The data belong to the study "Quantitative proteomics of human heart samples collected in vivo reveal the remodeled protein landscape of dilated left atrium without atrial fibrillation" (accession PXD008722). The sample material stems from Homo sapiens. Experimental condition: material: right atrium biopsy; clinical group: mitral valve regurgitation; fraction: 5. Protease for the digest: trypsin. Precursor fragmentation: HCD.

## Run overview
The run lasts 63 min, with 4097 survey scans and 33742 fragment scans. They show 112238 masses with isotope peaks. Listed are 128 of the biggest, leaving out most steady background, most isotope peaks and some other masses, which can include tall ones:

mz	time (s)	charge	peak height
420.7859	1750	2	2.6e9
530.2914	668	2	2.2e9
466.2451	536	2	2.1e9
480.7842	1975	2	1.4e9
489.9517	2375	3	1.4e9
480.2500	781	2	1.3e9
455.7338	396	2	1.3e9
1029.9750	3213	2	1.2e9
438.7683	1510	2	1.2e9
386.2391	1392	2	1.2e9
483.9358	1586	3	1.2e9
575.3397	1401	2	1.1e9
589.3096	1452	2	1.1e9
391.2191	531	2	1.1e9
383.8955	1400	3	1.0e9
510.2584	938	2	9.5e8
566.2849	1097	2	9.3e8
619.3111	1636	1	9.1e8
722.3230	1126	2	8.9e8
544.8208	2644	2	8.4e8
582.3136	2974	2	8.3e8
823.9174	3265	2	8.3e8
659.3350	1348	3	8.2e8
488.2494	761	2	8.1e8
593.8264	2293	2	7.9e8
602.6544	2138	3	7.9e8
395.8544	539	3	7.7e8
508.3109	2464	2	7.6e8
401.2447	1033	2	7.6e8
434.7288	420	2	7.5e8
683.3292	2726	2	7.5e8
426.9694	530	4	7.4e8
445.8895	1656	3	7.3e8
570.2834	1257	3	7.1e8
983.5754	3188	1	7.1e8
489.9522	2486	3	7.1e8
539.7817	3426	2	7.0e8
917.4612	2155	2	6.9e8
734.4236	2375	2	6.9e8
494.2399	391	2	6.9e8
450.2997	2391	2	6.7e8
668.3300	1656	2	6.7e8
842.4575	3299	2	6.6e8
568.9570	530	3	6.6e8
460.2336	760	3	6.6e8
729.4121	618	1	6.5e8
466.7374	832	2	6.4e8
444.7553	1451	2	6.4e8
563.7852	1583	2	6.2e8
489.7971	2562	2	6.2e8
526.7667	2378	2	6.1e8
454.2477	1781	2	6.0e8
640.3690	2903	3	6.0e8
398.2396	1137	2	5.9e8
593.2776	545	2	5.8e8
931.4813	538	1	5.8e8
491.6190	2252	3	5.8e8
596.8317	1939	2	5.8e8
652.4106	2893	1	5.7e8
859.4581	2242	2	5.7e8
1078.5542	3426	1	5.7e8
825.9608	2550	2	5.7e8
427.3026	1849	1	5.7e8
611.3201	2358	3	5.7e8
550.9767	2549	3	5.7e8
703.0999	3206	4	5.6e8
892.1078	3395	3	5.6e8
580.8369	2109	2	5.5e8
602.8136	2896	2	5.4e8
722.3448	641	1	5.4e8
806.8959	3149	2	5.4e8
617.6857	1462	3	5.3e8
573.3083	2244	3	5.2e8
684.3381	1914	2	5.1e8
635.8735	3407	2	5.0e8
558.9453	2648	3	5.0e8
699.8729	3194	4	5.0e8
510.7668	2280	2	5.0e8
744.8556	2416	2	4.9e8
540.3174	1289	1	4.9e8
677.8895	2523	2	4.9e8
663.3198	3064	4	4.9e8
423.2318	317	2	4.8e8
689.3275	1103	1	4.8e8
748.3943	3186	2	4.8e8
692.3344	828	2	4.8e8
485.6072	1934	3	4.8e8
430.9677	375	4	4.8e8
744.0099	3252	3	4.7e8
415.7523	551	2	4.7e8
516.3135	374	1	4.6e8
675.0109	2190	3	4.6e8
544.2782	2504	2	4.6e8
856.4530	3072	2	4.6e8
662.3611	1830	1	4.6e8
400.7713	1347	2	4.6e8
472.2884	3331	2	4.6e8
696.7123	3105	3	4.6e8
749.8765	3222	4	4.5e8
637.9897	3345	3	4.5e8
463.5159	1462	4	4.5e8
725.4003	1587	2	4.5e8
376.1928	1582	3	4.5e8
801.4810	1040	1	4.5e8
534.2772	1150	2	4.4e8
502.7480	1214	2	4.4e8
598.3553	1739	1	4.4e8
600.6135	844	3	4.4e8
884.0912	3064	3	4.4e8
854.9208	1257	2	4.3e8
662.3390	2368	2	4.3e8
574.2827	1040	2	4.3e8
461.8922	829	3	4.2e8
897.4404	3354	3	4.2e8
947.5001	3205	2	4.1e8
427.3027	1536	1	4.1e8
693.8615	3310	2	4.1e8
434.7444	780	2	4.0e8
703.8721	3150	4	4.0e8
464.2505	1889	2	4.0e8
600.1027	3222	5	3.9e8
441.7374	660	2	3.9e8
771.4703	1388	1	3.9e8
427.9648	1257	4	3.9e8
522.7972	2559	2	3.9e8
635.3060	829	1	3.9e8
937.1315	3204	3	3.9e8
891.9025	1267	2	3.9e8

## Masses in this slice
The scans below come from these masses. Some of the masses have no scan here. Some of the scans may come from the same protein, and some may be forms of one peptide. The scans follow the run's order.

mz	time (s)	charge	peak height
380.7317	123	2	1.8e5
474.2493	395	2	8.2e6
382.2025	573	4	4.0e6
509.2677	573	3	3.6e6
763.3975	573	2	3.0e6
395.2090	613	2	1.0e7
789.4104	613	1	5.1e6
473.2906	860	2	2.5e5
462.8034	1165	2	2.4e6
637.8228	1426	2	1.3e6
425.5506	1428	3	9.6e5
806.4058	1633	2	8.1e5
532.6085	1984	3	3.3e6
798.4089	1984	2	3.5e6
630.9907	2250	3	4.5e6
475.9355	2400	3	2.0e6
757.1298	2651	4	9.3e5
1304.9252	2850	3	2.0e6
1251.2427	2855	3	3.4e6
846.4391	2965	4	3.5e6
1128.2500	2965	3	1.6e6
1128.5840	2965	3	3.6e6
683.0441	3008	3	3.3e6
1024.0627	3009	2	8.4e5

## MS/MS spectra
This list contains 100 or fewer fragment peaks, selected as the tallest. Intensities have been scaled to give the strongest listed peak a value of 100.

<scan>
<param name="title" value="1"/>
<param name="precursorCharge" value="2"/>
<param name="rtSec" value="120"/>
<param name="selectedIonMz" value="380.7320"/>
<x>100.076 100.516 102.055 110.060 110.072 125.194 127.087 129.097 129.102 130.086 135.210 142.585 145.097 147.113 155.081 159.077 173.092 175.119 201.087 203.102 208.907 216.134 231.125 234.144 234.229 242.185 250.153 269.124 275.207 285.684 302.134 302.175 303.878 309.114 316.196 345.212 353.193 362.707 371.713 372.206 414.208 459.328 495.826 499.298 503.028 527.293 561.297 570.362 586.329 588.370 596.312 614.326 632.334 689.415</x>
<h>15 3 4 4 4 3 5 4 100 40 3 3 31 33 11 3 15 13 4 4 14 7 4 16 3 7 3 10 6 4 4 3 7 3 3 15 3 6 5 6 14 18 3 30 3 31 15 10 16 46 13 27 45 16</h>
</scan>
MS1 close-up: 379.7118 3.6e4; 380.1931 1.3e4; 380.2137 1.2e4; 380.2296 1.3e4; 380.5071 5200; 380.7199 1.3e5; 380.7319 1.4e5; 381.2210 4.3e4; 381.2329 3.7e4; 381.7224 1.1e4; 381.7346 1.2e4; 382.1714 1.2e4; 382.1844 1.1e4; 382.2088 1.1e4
Proposed sequence: ATEALKK
Reliability: 95%
Lower-ranked matches: none found
Marked peaks: {"E immonium": 102.055, "y1-H2O": 129.102, "y1-NH3": 130.086, "a2": 145.097, "y1": 147.113, "b2-H2O": 155.081, "b2": 173.092, "y2": 275.207, "y5-H2O(2+)": 285.684, "b3": 302.134, "y6(2+)": 345.212, "y4": 459.328, "y5-H2O": 570.362, "y5": 588.370, "y6": 689.415}

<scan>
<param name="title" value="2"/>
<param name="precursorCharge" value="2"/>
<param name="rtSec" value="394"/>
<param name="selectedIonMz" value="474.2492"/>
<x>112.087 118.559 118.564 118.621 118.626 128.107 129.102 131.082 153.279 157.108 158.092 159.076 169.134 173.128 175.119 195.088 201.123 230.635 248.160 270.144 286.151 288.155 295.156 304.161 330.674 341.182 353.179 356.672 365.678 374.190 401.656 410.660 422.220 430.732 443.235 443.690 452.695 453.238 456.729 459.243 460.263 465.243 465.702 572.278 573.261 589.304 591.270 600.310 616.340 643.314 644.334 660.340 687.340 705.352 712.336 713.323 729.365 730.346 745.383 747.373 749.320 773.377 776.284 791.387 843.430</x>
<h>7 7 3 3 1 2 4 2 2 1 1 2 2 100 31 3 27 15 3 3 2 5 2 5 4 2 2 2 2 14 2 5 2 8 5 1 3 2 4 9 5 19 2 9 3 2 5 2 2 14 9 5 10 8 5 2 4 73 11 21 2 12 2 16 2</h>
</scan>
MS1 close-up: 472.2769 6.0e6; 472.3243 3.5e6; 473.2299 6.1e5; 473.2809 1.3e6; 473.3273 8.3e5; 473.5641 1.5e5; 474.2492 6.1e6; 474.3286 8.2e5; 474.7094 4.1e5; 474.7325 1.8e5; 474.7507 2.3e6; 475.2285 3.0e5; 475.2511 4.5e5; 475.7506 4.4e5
Proposed sequence: SLSAERER
Reliability: 99%
Lower-ranked matches: none found
Marked peaks: {"R-NH3 immonium": 112.087, "int. SA-CO": 131.082, "y1-H2O": 157.108, "y1-NH3": 158.092, "int. SA": 159.076, "a2": 173.128, "y1": 175.119, "b2": 201.123, "b3-H2O": 270.144, "y2-H2O": 286.151, "b3": 288.155, "y4(2+)": 295.156, "y2": 304.161, "y5(2+)": 330.674, "b4-H2O": 341.182, "y6-NH3(2+)": 365.678, "y6(2+)": 374.190, "y7-NH3(2+)": 422.220, "y7(2+)": 430.732, "y3-NH3": 443.235, "y3": 460.263, "parent-H2O(2+)": 465.243, "y4-NH3": 572.278, "y4": 589.304, "a6": 616.340, "y5-NH3": 643.314, "b6": 644.334, "y5": 660.340, "y6-H2O": 729.365, "y6-NH3": 730.346, "a7": 745.383, "y6": 747.373, "b7": 773.377, "y7-NH3": 843.430}

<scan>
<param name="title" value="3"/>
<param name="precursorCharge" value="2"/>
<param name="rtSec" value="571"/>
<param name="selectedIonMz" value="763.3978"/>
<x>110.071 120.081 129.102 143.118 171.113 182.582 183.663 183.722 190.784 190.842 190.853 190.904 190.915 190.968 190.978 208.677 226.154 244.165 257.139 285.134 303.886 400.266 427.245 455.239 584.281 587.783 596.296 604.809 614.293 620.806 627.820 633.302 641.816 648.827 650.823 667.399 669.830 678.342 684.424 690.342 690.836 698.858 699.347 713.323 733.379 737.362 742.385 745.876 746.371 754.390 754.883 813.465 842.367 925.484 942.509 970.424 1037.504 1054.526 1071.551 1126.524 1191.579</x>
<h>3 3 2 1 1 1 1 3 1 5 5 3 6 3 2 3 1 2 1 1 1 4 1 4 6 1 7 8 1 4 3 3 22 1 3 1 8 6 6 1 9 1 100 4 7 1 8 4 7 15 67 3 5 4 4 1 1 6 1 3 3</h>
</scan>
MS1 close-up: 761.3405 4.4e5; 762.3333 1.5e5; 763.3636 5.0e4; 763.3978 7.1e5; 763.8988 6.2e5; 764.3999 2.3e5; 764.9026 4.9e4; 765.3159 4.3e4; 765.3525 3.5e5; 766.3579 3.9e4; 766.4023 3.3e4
Proposed sequence: AVFHEEEQRRPK
Reliability: 99%
Lower-ranked matches: none found
Marked peaks: {"H immonium": 110.071, "F immonium": 120.081, "y1-H2O": 129.102, "a2": 143.118, "b2": 171.113, "y2-H2O": 226.154, "y2": 244.165, "int. FH-CO": 257.139, "int. FH": 285.134, "y3": 400.266, "a4": 427.245, "b4": 455.239, "b5": 584.281, "y9-NH3(2+)": 596.296, "y9(2+)": 604.809, "b10-NH3(2+)": 633.302, "b10(2+)": 641.816, "y5-NH3": 667.399, "y10-NH3(2+)": 669.830, "y10(2+)": 678.342, "y5": 684.424, "b11(2+)": 690.342, "b6": 713.323, "parent-H2O(2+)": 754.390, "parent-NH3(2+)": 754.883, "y6": 813.465, "b7": 842.367, "y7-NH3": 925.484, "y7": 942.509, "b8": 970.424, "y8-NH3": 1054.526, "y8": 1071.551, "b9": 1126.524, "y9-NH3": 1191.579}

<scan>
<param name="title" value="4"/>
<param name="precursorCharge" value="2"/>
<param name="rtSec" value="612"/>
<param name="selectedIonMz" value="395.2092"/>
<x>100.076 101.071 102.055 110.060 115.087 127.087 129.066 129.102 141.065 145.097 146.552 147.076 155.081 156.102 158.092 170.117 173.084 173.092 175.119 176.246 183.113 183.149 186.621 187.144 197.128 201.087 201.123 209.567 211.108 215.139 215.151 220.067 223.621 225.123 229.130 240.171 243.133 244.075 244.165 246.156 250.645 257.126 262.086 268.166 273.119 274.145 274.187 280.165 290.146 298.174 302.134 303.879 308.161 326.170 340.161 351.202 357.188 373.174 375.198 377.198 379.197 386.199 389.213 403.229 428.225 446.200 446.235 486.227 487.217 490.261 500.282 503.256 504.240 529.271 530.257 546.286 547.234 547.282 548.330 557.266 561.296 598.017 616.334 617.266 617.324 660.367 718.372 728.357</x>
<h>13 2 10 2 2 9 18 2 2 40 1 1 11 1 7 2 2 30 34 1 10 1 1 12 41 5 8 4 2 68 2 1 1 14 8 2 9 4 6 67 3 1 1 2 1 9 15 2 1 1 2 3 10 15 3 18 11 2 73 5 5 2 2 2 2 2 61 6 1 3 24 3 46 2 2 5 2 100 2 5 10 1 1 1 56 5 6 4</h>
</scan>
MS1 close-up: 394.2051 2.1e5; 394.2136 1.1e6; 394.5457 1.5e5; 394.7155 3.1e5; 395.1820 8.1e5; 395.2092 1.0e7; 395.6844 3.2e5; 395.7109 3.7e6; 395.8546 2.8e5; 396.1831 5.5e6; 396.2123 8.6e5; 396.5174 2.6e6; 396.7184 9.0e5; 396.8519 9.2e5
Proposed sequence: ELTAEAR
Reliability: 90%
Lower-ranked matches: none found
Marked peaks: {"a1": 102.055, "int. TA-CO": 145.097, "int. TA-H2O": 155.081, "y1-NH3": 158.092, "int. TA": 173.092, "y1": 175.119, "int. AE": 201.087, "a2": 215.139, "y4(2+)": 223.621, "b2-H2O": 225.123, "y2-NH3": 229.130, "b2": 243.133, "y2": 246.156, "y5(2+)": 274.145, "int. TAE": 302.134, "b3-H2O": 326.170, "y3-H2O": 357.188, "int. TAEA": 373.174, "y3": 375.198, "parent-H2O(2+)": 386.199, "y4-H2O": 428.225, "y4": 446.235, "y5-H2O": 529.271, "y5-NH3": 530.257, "y5": 547.282, "y6": 660.367}

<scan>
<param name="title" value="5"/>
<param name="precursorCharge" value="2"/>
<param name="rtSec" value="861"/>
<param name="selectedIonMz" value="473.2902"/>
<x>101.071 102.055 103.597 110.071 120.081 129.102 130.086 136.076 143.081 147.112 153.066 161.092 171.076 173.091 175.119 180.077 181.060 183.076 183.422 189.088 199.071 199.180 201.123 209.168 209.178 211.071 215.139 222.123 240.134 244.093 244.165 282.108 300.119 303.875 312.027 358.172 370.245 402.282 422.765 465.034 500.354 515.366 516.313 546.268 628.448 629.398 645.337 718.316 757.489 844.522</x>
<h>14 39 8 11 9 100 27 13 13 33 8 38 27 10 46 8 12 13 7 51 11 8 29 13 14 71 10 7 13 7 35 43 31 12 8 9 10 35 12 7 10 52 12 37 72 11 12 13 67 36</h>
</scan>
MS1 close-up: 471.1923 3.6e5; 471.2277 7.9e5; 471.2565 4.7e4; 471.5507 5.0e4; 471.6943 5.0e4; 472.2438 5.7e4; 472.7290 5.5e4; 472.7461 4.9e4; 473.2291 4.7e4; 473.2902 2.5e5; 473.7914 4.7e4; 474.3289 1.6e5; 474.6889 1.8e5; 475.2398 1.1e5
Proposed sequence: TSELLVRK
Reliability: 99%
Lower-ranked matches: none found
Marked peaks: {"E immonium": 102.055, "y1-H2O": 129.102, "y1-NH3": 130.086, "y1": 147.112, "a2": 161.092, "b2-H2O": 171.076, "b2": 189.088, "b3-H2O": 300.119, "y6-H2O(2+)": 370.245, "y3": 402.282, "y7(2+)": 422.765, "y4": 515.366, "y5": 628.448, "y6": 757.489, "y7": 844.522}

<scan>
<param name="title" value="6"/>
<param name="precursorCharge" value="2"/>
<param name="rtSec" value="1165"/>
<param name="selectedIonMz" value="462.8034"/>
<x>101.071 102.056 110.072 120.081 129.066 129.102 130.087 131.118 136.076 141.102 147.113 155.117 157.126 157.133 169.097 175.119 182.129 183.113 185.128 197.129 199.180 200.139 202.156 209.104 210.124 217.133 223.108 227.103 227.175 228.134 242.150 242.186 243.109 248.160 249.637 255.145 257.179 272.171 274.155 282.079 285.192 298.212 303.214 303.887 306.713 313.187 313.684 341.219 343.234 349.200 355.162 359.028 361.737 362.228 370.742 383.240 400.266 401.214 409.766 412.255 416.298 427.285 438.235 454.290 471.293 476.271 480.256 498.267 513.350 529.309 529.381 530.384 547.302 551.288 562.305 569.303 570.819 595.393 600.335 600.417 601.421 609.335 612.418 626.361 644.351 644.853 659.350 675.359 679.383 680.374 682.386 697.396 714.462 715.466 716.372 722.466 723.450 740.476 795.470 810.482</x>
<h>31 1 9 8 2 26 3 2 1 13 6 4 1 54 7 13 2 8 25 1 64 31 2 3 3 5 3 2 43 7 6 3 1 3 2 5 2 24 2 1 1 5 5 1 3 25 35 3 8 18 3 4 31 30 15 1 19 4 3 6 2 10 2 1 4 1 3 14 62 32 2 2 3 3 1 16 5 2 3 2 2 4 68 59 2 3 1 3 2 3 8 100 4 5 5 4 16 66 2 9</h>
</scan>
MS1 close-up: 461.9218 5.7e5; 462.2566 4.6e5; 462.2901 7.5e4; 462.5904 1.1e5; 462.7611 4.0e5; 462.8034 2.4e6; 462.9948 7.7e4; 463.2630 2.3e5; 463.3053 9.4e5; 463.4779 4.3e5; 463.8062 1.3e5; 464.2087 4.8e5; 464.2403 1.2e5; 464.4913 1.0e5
Proposed sequence: ALQVLKPR
Reliability: 99%
Lower-ranked matches: none found
Marked peaks: {"Q immonium": 101.071, "a2": 157.133, "y1": 175.119, "b2": 185.128, "y2-NH3": 255.145, "y4(2+)": 257.179, "y2": 272.171, "a3": 285.192, "y5(2+)": 306.713, "b3": 313.187, "int. LQV": 341.219, "y6-NH3(2+)": 362.228, "y6(2+)": 370.742, "y3-NH3": 383.240, "y3": 400.266, "b4": 412.255, "y7(2+)": 427.285, "parent-NH3(2+)": 454.290, "y4": 513.350, "y5-NH3": 595.393, "y5": 612.418, "y6-NH3": 723.450, "y6": 740.476}

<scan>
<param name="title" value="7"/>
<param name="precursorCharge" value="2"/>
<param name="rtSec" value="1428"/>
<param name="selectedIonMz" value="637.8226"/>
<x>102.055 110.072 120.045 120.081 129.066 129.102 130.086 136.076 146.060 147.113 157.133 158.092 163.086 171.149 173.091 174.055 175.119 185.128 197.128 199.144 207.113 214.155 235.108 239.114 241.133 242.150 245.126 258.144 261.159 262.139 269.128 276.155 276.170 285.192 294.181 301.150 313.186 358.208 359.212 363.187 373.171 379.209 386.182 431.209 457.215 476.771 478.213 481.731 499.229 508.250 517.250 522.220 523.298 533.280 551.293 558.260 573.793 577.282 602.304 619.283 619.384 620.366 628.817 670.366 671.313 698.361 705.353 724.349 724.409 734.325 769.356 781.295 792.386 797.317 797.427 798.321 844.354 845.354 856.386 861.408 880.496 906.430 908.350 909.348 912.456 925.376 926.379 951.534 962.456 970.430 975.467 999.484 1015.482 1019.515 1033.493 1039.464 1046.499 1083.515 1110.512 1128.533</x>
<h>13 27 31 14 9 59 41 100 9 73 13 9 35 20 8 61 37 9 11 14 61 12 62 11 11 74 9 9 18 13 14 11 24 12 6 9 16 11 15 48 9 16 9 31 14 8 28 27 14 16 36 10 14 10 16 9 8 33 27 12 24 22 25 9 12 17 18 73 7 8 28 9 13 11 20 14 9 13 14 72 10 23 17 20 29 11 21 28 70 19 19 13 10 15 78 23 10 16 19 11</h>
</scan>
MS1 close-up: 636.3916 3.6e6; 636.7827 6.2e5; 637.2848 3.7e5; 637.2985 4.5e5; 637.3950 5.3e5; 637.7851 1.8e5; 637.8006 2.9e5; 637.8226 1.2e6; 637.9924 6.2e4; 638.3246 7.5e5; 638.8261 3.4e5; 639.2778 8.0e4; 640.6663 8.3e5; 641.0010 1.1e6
Proposed sequence: AGIATHFVDSEK
Reliability: 99%
Lower-ranked matches: none found
Marked peaks: {"E immonium": 102.055, "H immonium": 110.072, "F immonium": 120.081, "b2": 129.066, "y1-H2O": 129.102, "y1-NH3": 130.086, "y1": 147.113, "int. IA-CO": 157.133, "int. AT": 173.091, "int. IA": 185.128, "a3": 214.155, "int. TH": 239.114, "b3": 242.150, "y2-H2O": 258.144, "y2": 276.155, "a4": 285.192, "b4": 313.186, "y3": 363.187, "int. THF": 386.182, "y7(2+)": 431.209, "y4": 478.213, "y8(2+)": 481.731, "int. HFVD": 499.229, "y9-H2O(2+)": 508.250, "y9(2+)": 517.250, "a6": 523.298, "b6-H2O": 533.280, "b6": 551.293, "y10(2+)": 573.793, "y5": 577.282, "y11(2+)": 602.304, "parent-H2O(2+)": 628.817, "a7": 670.366, "b7": 698.361, "y6": 724.349, "b8": 797.427, "y7": 861.408, "b9": 912.456, "y8": 962.456, "b10": 999.484, "y9-H2O": 1015.482, "y9": 1033.493, "b11-H2O": 1110.512, "b11": 1128.533}

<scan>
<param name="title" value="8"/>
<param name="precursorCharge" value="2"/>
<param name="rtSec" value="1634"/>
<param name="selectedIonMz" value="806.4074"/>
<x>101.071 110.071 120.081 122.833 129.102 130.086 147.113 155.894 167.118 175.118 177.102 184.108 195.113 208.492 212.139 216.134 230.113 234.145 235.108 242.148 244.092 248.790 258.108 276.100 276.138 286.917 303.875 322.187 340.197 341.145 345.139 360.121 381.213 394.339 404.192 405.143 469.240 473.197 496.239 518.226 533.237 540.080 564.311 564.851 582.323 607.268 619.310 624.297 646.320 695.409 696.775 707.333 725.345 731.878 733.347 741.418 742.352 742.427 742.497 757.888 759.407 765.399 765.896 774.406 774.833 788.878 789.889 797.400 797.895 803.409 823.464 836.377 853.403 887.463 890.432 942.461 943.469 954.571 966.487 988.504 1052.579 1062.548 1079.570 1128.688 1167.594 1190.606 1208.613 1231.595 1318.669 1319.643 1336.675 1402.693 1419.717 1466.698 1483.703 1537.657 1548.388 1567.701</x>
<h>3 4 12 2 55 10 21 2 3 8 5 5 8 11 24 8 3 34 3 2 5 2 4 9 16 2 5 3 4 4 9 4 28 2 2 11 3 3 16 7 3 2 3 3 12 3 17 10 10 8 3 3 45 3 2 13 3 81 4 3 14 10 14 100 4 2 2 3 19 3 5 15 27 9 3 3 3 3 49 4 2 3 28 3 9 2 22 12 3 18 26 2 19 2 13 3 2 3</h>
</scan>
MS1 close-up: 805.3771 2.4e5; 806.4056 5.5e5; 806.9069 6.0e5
Proposed sequence: KM(ox)QELLQTQDFSK
Reliability: 99%
Lower-ranked matches: none found
Marked peaks: {"Q immonium": 101.071, "F immonium": 120.081, "y1-H2O": 129.102, "y1-NH3": 130.086, "y1": 147.113, "b2-CH4SO": 212.139, "y2-H2O": 216.134, "int. QT": 230.113, "y2": 234.145, "int. FS": 235.108, "int. LQ": 242.148, "int. QD": 244.092, "int. QE": 258.108, "int. M(ox)Q": 276.100, "b2": 276.138, "b3-CH4SO": 340.197, "int. TQD": 345.139, "y3": 381.213, "b3": 404.192, "int. M(ox)QE": 405.143, "b4-CH4SO": 469.240, "int. QTQD": 473.197, "y4": 496.239, "int. M(ox)QEL": 518.226, "b4": 533.237, "b5-CH4SO": 582.323, "y5-NH3": 607.268, "y5": 624.297, "b5": 646.320, "b6-CH4SO": 695.409, "y6-H2O": 707.333, "y6": 725.345, "b12(2+)": 733.347, "y12(2+)": 742.352, "b6": 759.407, "parent-CH4SO(2+)": 774.406, "parent-H2O(2+)": 797.400, "parent-NH3(2+)": 797.895, "b7-CH4SO": 823.464, "y7-NH3": 836.377, "y7": 853.403, "b7": 887.463, "y8": 966.487, "b8": 988.504, "y9-NH3": 1062.548, "y9": 1079.570, "b10-CH4SO": 1167.594, "y10-H2O": 1190.606, "y10": 1208.613, "b10": 1231.595, "y11-H2O": 1318.669, "y11-NH3": 1319.643, "y11": 1336.675, "y12-CH4SO": 1419.717, "y12": 1483.703}

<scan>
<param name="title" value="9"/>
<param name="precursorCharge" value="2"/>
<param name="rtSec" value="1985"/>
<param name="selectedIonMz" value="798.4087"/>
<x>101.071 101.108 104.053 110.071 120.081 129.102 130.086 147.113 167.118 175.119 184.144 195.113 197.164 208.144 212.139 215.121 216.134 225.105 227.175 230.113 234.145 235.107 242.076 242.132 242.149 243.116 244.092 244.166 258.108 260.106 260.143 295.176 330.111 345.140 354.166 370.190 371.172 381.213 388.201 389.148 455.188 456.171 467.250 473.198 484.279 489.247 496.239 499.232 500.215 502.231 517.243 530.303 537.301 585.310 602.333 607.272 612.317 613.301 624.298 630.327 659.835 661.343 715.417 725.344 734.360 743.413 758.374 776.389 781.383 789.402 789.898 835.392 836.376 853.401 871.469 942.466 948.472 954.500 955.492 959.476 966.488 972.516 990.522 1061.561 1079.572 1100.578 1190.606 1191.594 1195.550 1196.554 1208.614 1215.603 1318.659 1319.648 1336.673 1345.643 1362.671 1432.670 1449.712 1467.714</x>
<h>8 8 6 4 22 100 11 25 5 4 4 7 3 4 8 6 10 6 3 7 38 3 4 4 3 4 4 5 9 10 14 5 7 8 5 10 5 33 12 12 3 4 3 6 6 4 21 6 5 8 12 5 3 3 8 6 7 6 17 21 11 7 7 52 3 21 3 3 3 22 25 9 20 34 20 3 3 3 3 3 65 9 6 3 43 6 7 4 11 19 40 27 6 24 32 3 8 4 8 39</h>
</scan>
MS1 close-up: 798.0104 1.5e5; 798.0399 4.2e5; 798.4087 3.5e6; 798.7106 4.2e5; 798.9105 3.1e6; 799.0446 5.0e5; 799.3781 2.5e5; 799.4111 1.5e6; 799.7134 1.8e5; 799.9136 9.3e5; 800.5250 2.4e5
Relative to scan 8, this peptide measures about 16.00 Da lighter. Recurring here: scan 8's y4, y5, y6, y7, y8, y9, y10 and y11. Moved by the same mass: scan 8's b2 to 260.143, b3 to 388.201, b4 to 517.243, b5 to 630.327, b6 to 743.413.
Proposed sequence: KMQELLQTQDFSK
Reliability: 99%
Lower-ranked matches: none found
Marked peaks: {"Q immonium": 101.071, "a1": 101.108, "M immonium": 104.053, "F immonium": 120.081, "y1-H2O": 129.102, "y1-NH3": 130.086, "y1": 147.113, "y2-H2O": 216.134, "int. LL": 227.175, "int. QT": 230.113, "y2": 234.145, "int. FS": 235.107, "b2-H2O": 242.132, "int. LQ": 242.149, "b2-NH3": 243.116, "int. QD": 244.092, "int. QE": 258.108, "int. MQ": 260.106, "b2": 260.143, "int. TQD": 345.140, "b3-H2O": 370.190, "b3-NH3": 371.172, "y3": 381.213, "b3": 388.201, "int. MQE": 389.148, "int. QTQD": 473.198, "int. QELL": 484.279, "a4": 489.247, "y4": 496.239, "b4-H2O": 499.232, "b4-NH3": 500.215, "int. MQEL": 502.231, "b4": 517.243, "a5": 602.333, "y5-NH3": 607.272, "b5-H2O": 612.317, "b5-NH3": 613.301, "y5": 624.298, "b5": 630.327, "y11-H2O(2+)": 659.835, "a6": 715.417, "y6": 725.344, "y12(2+)": 734.360, "b6": 743.413, "parent-H2O(2+)": 789.402, "parent-NH3(2+)": 789.898, "y7-H2O": 835.392, "y7-NH3": 836.376, "y7": 853.401, "b7": 871.469, "y8-H2O": 948.472, "b8-H2O": 954.500, "b8-NH3": 955.492, "y8": 966.488, "b8": 972.516, "y9-H2O": 1061.561, "y9": 1079.572, "b9": 1100.578, "y10-H2O": 1190.606, "y10-NH3": 1191.594, "y10": 1208.614, "b10": 1215.603, "y11-H2O": 1318.659, "y11-NH3": 1319.648, "y11": 1336.673, "b11-NH3": 1345.643, "b11": 1362.671, "b12-NH3": 1432.670, "b12": 1449.712, "y12": 1467.714}

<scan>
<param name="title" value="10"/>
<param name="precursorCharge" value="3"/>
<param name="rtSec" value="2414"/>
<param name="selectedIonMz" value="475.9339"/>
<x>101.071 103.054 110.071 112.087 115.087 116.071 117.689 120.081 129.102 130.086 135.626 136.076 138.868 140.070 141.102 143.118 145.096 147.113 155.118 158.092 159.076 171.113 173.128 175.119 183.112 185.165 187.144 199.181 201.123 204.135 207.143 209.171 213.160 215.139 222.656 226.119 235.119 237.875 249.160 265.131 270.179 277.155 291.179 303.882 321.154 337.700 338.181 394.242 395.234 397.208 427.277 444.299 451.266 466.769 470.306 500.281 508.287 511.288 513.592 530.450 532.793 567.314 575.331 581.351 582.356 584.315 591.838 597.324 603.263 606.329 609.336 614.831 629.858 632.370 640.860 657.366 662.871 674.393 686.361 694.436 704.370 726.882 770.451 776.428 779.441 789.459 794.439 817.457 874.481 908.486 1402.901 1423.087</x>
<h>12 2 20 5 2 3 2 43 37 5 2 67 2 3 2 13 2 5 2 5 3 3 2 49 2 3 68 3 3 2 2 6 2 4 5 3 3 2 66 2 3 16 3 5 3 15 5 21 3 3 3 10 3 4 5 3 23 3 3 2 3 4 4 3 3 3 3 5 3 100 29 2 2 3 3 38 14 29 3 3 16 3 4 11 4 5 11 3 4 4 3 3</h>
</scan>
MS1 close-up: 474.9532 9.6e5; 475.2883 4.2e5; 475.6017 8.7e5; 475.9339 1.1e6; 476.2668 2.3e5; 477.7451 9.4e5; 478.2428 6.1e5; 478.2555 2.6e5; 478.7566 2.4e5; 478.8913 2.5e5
Proposed sequence: TLFREGITGLYR
Reliability: 99%
Lower-ranked matches: none found
Marked peaks: {"R-NH3 immonium": 112.087, "F immonium": 120.081, "Y immonium": 136.076, "int. GI-CO": 143.118, "y1-NH3": 158.092, "int. TG": 159.076, "int. GI": 171.113, "y1": 175.119, "a2": 187.144, "b2": 215.139, "int. LY-CO": 249.160, "int. LY": 277.155, "y2-NH3": 321.154, "y2": 338.181, "y3": 451.266, "y4": 508.287, "y9(2+)": 532.793, "y10-H2O(2+)": 597.324, "y10(2+)": 606.329, "y5": 609.336, "y11(2+)": 662.871, "b6-H2O": 686.361, "b6": 704.370, "y7": 779.441, "a7": 789.459, "b7": 817.457, "y8": 908.486}

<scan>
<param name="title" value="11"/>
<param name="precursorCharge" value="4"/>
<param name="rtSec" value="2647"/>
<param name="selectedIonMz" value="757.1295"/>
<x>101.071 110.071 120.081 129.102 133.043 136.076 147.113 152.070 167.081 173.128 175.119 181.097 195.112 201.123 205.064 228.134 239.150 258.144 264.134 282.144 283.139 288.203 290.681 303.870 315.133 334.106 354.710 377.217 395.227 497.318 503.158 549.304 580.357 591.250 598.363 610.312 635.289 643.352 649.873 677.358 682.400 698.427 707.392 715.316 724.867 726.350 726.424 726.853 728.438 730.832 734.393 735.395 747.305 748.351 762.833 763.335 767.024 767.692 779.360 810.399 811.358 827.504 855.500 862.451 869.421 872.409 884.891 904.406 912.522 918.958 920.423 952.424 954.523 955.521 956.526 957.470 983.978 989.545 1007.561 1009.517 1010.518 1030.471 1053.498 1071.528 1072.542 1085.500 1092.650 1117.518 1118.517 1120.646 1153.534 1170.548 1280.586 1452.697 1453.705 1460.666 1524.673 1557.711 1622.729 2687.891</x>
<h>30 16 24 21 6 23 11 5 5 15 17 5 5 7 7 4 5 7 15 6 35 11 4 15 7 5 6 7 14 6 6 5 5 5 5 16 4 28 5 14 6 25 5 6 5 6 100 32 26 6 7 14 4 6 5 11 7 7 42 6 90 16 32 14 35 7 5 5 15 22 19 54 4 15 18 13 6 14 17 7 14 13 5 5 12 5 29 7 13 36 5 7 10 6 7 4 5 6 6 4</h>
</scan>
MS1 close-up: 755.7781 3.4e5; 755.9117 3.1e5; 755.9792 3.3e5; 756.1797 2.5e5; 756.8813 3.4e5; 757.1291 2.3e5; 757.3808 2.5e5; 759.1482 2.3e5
Proposed sequence: VRLQTQPPSLPGQPPM(ox)YSGTFDC(cam)FRK isolated at M+2
Reliability: 95%
Lower-ranked matches: none found
Marked peaks: {"Q immonium": 101.071, "b2-NH3(2+)": 120.081, "y1-H2O": 129.102, "C(cam) immonium": 133.043, "Y immonium": 136.076, "y1": 147.113, "b2-NH3": 239.150, "int. PPS-H2O": 264.134, "int. PPS": 282.144, "int. PGQ": 283.139, "b5-H2O(2+)": 290.681, "b6-H2O(2+)": 354.710, "int. PPSL": 395.227, "b4": 497.318, "int. PPSLPG": 549.304, "b5-H2O": 580.357, "b5": 598.363, "y4": 610.312, "y16(3+)": 635.289, "a6": 698.427, "b6": 726.424, "y12-CH4SO(2+)": 730.832, "y12(2+)": 762.833, "y12(2+) 13C": 763.335, "y13-CH4SO(2+)": 779.360, "y13(2+)": 811.358, "y6": 872.409, "y16-CH4SO(2+)": 920.423, "y16(2+)": 952.424, "b9-H2O": 989.545, "b9": 1007.561, "y8": 1030.471, "a10": 1092.650, "y9": 1117.518, "y9 13C": 1118.517, "b10": 1120.646, "y10": 1280.586, "y25-H2O(2+)": 1453.705, "y12-CH4SO": 1460.666, "y12": 1524.673, "y13-CH4SO": 1557.711}

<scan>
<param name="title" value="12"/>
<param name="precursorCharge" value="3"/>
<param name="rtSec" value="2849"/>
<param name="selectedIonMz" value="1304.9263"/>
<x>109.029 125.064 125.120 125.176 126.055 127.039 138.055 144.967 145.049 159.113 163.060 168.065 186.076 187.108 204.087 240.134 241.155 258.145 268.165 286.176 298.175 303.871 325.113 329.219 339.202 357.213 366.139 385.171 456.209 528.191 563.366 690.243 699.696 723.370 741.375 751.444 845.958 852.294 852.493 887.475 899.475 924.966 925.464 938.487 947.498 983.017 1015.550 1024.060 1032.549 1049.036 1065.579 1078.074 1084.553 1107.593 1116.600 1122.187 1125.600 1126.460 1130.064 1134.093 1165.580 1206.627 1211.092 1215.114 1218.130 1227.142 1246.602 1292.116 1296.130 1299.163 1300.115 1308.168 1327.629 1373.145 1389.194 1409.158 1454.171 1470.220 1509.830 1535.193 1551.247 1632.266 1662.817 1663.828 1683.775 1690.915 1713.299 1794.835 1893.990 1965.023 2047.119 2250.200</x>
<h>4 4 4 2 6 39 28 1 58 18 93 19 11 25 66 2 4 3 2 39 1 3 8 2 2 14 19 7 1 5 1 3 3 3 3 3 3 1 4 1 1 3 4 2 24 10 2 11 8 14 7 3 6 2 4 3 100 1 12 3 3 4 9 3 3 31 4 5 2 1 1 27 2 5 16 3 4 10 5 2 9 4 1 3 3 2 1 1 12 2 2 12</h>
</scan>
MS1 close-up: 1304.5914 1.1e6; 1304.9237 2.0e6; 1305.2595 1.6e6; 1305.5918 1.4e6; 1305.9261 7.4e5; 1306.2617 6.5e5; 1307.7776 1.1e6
Proposed sequence: SVVAPATDGGLN(HexNAc2Hex9)LTSTFLRK isolated at M+1
Reliability: 90%
Lower-ranked matches: none found
Marked peaks: {"ox HexNAc fragment": 138.055, "a2": 159.113, "ox HexNAc-2H2O": 168.065, "ox HexNAc-H2O": 186.076, "b2": 187.108, "ox HexNAc": 204.087, "int. APA": 240.134, "b3-H2O": 268.165, "b3": 286.176, "a4": 329.219, "b4-H2O": 339.202, "b4": 357.213, "ox HexHexNAc": 366.139, "int. PATD": 385.171, "ox Hex2HexNAc": 528.191, "y4": 563.366, "b8-H2O": 723.370, "b8": 741.375, "y6": 751.444, "y16(2+)": 845.958, "y7": 852.493, "Y0(2+)": 1024.060, "Y1(2+)": 1125.600, "Y2(2+)": 1227.142, "Y3(2+)": 1308.168, "Y4(2+)": 1389.194, "Y5(2+)": 1470.220, "y16": 1690.915, "Y0": 2047.119, "Y1": 2250.200}

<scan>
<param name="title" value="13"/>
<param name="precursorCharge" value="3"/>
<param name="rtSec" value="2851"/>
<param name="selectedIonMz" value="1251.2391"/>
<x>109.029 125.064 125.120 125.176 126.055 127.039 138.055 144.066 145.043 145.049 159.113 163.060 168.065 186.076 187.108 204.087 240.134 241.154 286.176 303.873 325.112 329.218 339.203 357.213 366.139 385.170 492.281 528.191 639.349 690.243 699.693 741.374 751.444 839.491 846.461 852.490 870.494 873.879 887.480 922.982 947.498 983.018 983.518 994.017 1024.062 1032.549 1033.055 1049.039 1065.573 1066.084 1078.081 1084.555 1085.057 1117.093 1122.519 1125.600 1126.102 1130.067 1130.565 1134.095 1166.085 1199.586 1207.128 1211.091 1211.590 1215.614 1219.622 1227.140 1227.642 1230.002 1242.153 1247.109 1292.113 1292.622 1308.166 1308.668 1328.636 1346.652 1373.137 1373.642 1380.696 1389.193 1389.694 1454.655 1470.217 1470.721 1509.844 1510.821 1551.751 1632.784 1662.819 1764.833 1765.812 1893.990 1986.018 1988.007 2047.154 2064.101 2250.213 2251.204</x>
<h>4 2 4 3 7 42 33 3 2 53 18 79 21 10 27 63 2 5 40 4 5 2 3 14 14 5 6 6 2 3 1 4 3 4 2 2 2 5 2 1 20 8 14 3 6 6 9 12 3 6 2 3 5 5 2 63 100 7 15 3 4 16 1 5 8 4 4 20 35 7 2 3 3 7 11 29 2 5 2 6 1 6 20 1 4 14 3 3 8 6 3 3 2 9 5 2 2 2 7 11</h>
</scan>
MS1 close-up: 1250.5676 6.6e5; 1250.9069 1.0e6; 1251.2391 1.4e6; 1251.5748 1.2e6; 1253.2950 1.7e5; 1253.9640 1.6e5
Proposed sequence: SVVAPATDGGLN(HexNAc2Hex8)LTSTFLRK isolated at M+2
Reliability: 90%
Lower-ranked matches: none found
Marked peaks: {"ox HexNAc fragment": 138.055, "ox HexNAc fragment": 144.066, "a2": 159.113, "ox HexNAc-2H2O": 168.065, "ox HexNAc-H2O": 186.076, "b2": 187.108, "ox HexNAc": 204.087, "int. APA": 240.134, "b3": 286.176, "a4": 329.218, "b4-H2O": 339.203, "b4": 357.213, "ox HexHexNAc": 366.139, "int. PATD": 385.170, "ox Hex2HexNAc": 528.191, "b8": 741.374, "y6": 751.444, "y7": 852.490, "Y0(2+)": 1024.062, "Y1(2+)": 1125.600, "Y1(2+) 13C": 1126.102, "Y2(2+)": 1227.140, "Y2(2+) 13C": 1227.642, "Y3(2+)": 1308.166, "Y3(2+) 13C": 1308.668, "Y4(2+)": 1389.193, "Y4(2+) 13C": 1389.694, "Y5(2+)": 1470.217, "Y5(2+) 13C": 1470.721, "Y1": 2250.213, "Y1 13C": 2251.204}

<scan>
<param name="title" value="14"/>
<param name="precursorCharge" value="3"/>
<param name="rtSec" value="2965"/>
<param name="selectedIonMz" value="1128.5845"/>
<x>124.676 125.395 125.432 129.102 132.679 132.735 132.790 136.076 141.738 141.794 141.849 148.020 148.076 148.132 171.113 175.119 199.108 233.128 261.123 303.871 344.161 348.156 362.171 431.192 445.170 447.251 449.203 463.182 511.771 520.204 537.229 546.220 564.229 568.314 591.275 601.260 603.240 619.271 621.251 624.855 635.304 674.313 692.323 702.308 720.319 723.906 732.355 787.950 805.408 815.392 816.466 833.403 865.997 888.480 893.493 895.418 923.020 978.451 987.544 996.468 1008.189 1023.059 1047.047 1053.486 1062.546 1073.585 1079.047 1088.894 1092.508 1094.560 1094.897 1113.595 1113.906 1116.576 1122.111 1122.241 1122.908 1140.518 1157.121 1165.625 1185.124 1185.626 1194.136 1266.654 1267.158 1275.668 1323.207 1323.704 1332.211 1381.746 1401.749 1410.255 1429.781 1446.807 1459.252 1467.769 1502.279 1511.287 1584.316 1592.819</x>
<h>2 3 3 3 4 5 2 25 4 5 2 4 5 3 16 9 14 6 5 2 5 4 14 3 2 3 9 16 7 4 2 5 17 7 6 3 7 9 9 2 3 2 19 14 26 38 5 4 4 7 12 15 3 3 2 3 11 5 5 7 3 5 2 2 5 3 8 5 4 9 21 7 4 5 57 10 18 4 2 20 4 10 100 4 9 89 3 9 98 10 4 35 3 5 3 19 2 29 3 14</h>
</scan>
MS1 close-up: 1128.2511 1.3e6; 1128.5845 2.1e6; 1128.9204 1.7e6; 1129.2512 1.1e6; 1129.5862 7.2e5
Proposed sequence: TPYSDGVLYGSPTAENVGKPTIIEITAYNRR isolated at M+1
Reliability: 99%
Lower-ranked matches: none found
Marked peaks: {"Y immonium": 136.076, "a2": 171.113, "y1": 175.119, "b2": 199.108, "int. PY-CO": 233.128, "int. PY": 261.123, "b3-H2O": 344.161, "int. PYS": 348.156, "b3": 362.171, "b4-H2O": 431.192, "y7(2+)": 447.251, "b4": 449.203, "int. PYSD": 463.182, "y8(2+)": 511.771, "int. PYSDG": 520.204, "b5-H2O": 546.220, "b5": 564.229, "y9(2+)": 568.314, "b6-H2O": 603.240, "int. PYSDGV": 619.271, "b6": 621.251, "y10(2+)": 624.855, "a7": 692.323, "b7-H2O": 702.308, "b7": 720.319, "y12(2+)": 723.906, "y13(2+)": 787.950, "a8": 805.408, "b8-H2O": 815.392, "y14(2+)": 816.466, "b8": 833.403, "y15(2+)": 865.997, "y7": 893.493, "y16(2+)": 923.020, "b9-H2O": 978.451, "y17(2+)": 987.544, "b9": 996.468, "y18(2+)": 1023.059, "b10": 1053.486, "y19(2+)": 1073.585, "y30(3+)": 1094.560, "y30(3+) 13C": 1094.897, "y20-NH3(2+)": 1113.595, "y20(2+)": 1122.111, "parent-H2O(3+)": 1122.241, "b11": 1140.518, "y21-NH3(2+)": 1157.121, "y21(2+)": 1165.625, "y22-H2O(2+)": 1185.124, "y22-NH3(2+)": 1185.626, "y22(2+)": 1194.136, "y23-H2O(2+)": 1266.654, "y23-NH3(2+)": 1267.158, "y23(2+)": 1275.668, "y24-H2O(2+)": 1323.207, "y24-NH3(2+)": 1323.704, "y24(2+)": 1332.211, "y25(2+)": 1381.746, "y26-NH3(2+)": 1401.749, "y26(2+)": 1410.255, "y12-NH3": 1429.781, "y12": 1446.807, "y27-NH3(2+)": 1459.252, "y27(2+)": 1467.769, "y28-H2O(2+)": 1502.279, "y28(2+)": 1511.287, "y29-NH3(2+)": 1584.316, "y29(2+)": 1592.819}

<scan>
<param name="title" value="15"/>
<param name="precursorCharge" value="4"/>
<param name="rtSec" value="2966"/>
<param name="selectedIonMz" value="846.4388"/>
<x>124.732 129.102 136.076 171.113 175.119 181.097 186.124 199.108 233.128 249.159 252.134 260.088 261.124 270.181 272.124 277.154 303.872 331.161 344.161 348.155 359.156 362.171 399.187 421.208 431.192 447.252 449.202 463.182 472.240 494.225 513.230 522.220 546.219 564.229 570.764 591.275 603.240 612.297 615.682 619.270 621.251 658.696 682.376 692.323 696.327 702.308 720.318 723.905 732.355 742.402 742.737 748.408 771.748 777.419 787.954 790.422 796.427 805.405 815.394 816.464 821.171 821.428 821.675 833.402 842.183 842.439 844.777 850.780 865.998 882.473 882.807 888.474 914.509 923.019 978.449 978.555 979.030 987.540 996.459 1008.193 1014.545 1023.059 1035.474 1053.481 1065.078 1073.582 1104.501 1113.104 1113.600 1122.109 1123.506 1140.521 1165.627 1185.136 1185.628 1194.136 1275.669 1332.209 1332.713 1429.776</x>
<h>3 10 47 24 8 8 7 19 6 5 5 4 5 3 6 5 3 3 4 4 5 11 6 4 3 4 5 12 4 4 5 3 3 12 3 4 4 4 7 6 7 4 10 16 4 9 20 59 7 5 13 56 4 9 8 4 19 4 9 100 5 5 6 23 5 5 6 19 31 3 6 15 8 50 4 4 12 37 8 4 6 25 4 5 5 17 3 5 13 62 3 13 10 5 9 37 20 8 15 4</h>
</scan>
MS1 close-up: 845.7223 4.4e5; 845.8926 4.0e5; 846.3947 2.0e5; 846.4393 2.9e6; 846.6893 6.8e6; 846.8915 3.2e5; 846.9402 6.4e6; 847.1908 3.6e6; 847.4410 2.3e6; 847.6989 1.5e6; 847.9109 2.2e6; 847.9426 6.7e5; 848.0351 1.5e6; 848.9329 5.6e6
Proposed sequence: TPYSDGVLYGSPTAENVGKPTIIEITAYNRR
Reliability: 90%
Lower-ranked matches: PTYSDGVLYGSPTAENVGKPTIIEITAYNRR 5%
The order of two neighbouring residues is in doubt.
Marked peaks (top candidate): {"Y immonium": 136.076, "a2": 171.113, "y1": 175.119, "b2-H2O": 181.097, "int. GK": 186.124, "b2": 199.108, "int. PY-CO": 233.128, "int. LY-CO": 249.159, "int. SDG": 260.088, "int. PY": 261.124, "int. GVL": 270.181, "int. DGV": 272.124, "int. LY": 277.154, "b3-H2O": 344.161, "int. PYS": 348.155, "int. SDGV": 359.156, "b3": 362.171, "int. PTAE": 399.187, "a4": 421.208, "b4-H2O": 431.192, "y7(2+)": 447.252, "b4": 449.202, "int. PYSD": 463.182, "int. PTAEN": 513.230, "b5-H2O": 546.219, "b5": 564.229, "b6-H2O": 603.240, "int. PTAENV": 612.297, "y16(3+)": 615.682, "int. PYSDGV": 619.270, "b6": 621.251, "y17(3+)": 658.696, "y18(3+)": 682.376, "a7": 692.323, "b7-H2O": 702.308, "b7": 720.318, "y12(2+)": 723.905, "y20(3+)": 748.408, "y21(3+)": 777.419, "y13(2+)": 787.954, "y22(3+)": 796.427, "a8": 805.405, "b8-H2O": 815.394, "y14(2+)": 816.464, "y30(4+)": 821.171, "y30(4+) 13C": 821.428, "y30(4+) 13C2": 821.675, "b8": 833.402, "parent-NH3(4+)": 842.183, "parent-NH3(4+) 13C": 842.439, "y23(3+)": 850.780, "y15(2+)": 865.998, "y24(3+)": 888.474, "y16-NH3(2+)": 914.509, "y16(2+)": 923.019, "b9-H2O": 978.449, "y17-NH3(2+)": 979.030, "y17(2+)": 987.540, "b9": 996.459, "y18-NH3(2+)": 1014.545, "y18(2+)": 1023.059, "b10-H2O": 1035.474, "b10": 1053.481, "y19-NH3(2+)": 1065.078, "y19(2+)": 1073.582, "y20-H2O(2+)": 1113.104, "y20-NH3(2+)": 1113.600, "y20(2+)": 1122.109, "b11": 1140.521, "y21(2+)": 1165.627, "y22-H2O(2+)": 1185.136, "y22-NH3(2+)": 1185.628, "y22(2+)": 1194.136, "y23(2+)": 1275.669, "y24(2+)": 1332.209, "y24(2+) 13C": 1332.713, "y12-NH3": 1429.776}

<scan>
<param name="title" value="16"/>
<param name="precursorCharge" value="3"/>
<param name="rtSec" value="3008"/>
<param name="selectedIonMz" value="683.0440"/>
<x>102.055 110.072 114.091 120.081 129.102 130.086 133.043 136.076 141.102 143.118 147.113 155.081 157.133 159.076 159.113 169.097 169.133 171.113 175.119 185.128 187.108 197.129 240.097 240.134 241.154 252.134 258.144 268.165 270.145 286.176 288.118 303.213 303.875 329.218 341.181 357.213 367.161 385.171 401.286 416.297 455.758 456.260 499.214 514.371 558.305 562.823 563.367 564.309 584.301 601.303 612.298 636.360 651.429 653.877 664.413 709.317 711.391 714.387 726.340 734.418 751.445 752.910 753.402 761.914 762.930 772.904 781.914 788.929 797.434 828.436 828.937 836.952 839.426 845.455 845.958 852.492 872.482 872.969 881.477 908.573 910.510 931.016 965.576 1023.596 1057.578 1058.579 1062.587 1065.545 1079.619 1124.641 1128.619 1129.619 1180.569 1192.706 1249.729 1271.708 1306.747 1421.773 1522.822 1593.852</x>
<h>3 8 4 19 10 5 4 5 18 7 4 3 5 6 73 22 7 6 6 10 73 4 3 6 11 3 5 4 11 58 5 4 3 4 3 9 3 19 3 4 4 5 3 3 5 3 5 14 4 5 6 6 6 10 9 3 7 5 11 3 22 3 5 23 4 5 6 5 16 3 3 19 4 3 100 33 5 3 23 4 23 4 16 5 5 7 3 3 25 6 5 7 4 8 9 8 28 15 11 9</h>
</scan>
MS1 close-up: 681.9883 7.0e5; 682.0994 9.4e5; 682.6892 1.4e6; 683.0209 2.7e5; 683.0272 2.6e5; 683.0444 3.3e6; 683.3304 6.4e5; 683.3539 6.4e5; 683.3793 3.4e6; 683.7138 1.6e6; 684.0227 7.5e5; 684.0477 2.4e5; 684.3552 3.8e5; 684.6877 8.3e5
Proposed sequence: SVVAPATDGGLNLTSTFLRK
Reliability: 99%
Lower-ranked matches: none found
Marked peaks: {"F immonium": 120.081, "y1-H2O": 129.102, "y1-NH3": 130.086, "int. VA-CO": 143.118, "y1": 147.113, "a2": 159.113, "b2-H2O": 169.097, "int. VA": 171.113, "b2": 187.108, "int. APA": 240.134, "int. PAT-H2O": 252.134, "b3-H2O": 268.165, "int. PAT": 270.145, "b3": 286.176, "int. ATD": 288.118, "y2": 303.213, "a4": 329.218, "int. APAT": 341.181, "b4": 357.213, "int. PATD": 385.171, "y3": 416.297, "int. PATDGG": 499.214, "y4": 563.367, "y12(2+)": 653.877, "y5": 664.413, "y13(2+)": 711.391, "y6-NH3": 734.418, "y6": 751.445, "y14-H2O(2+)": 752.910, "y14-NH3(2+)": 753.402, "y14(2+)": 761.914, "y15(2+)": 797.434, "y16-H2O(2+)": 836.952, "y16(2+)": 845.958, "y7": 852.492, "y17-NH3(2+)": 872.969, "y17(2+)": 881.477, "y18(2+)": 931.016, "y8": 965.576, "y9-NH3": 1062.587, "y9": 1079.619, "y10": 1192.706, "y11": 1249.729, "y12": 1306.747, "y13": 1421.773, "y14": 1522.822, "y15": 1593.852}

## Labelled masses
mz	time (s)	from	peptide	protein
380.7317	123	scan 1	ATEALKK	GDE1
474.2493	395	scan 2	SLSAERER	DYNC1H1
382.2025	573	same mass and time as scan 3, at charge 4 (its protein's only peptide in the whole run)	AVFHEEEQRRPK	AP3D1 (rests on one peptide)
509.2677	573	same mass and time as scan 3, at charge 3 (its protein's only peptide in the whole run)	AVFHEEEQRRPK	AP3D1 (rests on one peptide)
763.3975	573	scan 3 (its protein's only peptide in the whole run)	AVFHEEEQRRPK	AP3D1 (rests on one peptide)
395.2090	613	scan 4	ELTAEAR	-
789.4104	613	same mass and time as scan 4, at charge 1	ELTAEAR	-
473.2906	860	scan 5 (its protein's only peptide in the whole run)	TSELLVRK	DPCD (rests on one peptide)
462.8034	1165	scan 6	ALQVLKPR	GDE1
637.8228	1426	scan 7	AGIATHFVDSEK	HIBCH
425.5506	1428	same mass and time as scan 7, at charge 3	AGIATHFVDSEK	HIBCH
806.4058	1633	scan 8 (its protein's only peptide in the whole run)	KM(ox)QELLQTQDFSK	EHD1 (rests on one peptide)
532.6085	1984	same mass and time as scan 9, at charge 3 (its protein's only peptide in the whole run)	KMQELLQTQDFSK	EHD1 (rests on one peptide)
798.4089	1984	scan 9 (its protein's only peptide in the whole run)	KMQELLQTQDFSK	EHD1 (rests on one peptide)
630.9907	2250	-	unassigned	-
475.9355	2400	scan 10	TLFREGITGLYR	SLC25A20
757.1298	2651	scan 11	VRLQTQPPSLPGQPPM(ox)YSGTFDC(cam)FRK isolated at M+2	SLC25A20
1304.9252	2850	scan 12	SVVAPATDGGLN(HexNAc2Hex9)LTSTFLRK isolated at M+1	PTGDS
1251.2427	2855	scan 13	SVVAPATDGGLN(HexNAc2Hex8)LTSTFLRK isolated at M+2	PTGDS
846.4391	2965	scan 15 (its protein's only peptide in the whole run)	TPYSDGVLYGSPTAENVGKPTIIEITAYNRR	SGCE (rests on one peptide)
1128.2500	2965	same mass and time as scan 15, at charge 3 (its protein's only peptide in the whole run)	TPYSDGVLYGSPTAENVGKPTIIEITAYNRR	SGCE (rests on one peptide)
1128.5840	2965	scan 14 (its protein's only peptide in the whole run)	TPYSDGVLYGSPTAENVGKPTIIEITAYNRR isolated at M+1	SGCE (rests on one peptide)
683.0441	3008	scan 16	SVVAPATDGGLNLTSTFLRK	PTGDS
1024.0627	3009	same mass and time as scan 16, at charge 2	SVVAPATDGGLNLTSTFLRK	PTGDS

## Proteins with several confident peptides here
- Scans 1 and 6: 2 peptides of Glycerophosphodiester phosphodiesterase 1 (GDE1, Q9NZC3). These scans cover residues 55-62 and 182-188 of its 331 residues.
- Scans 10 and 11: 2 peptides of Mitochondrial carnitine/acylcarnitine carrier protein (SLC25A20, O43772). These scans cover residues 36-73 of its 301 residues.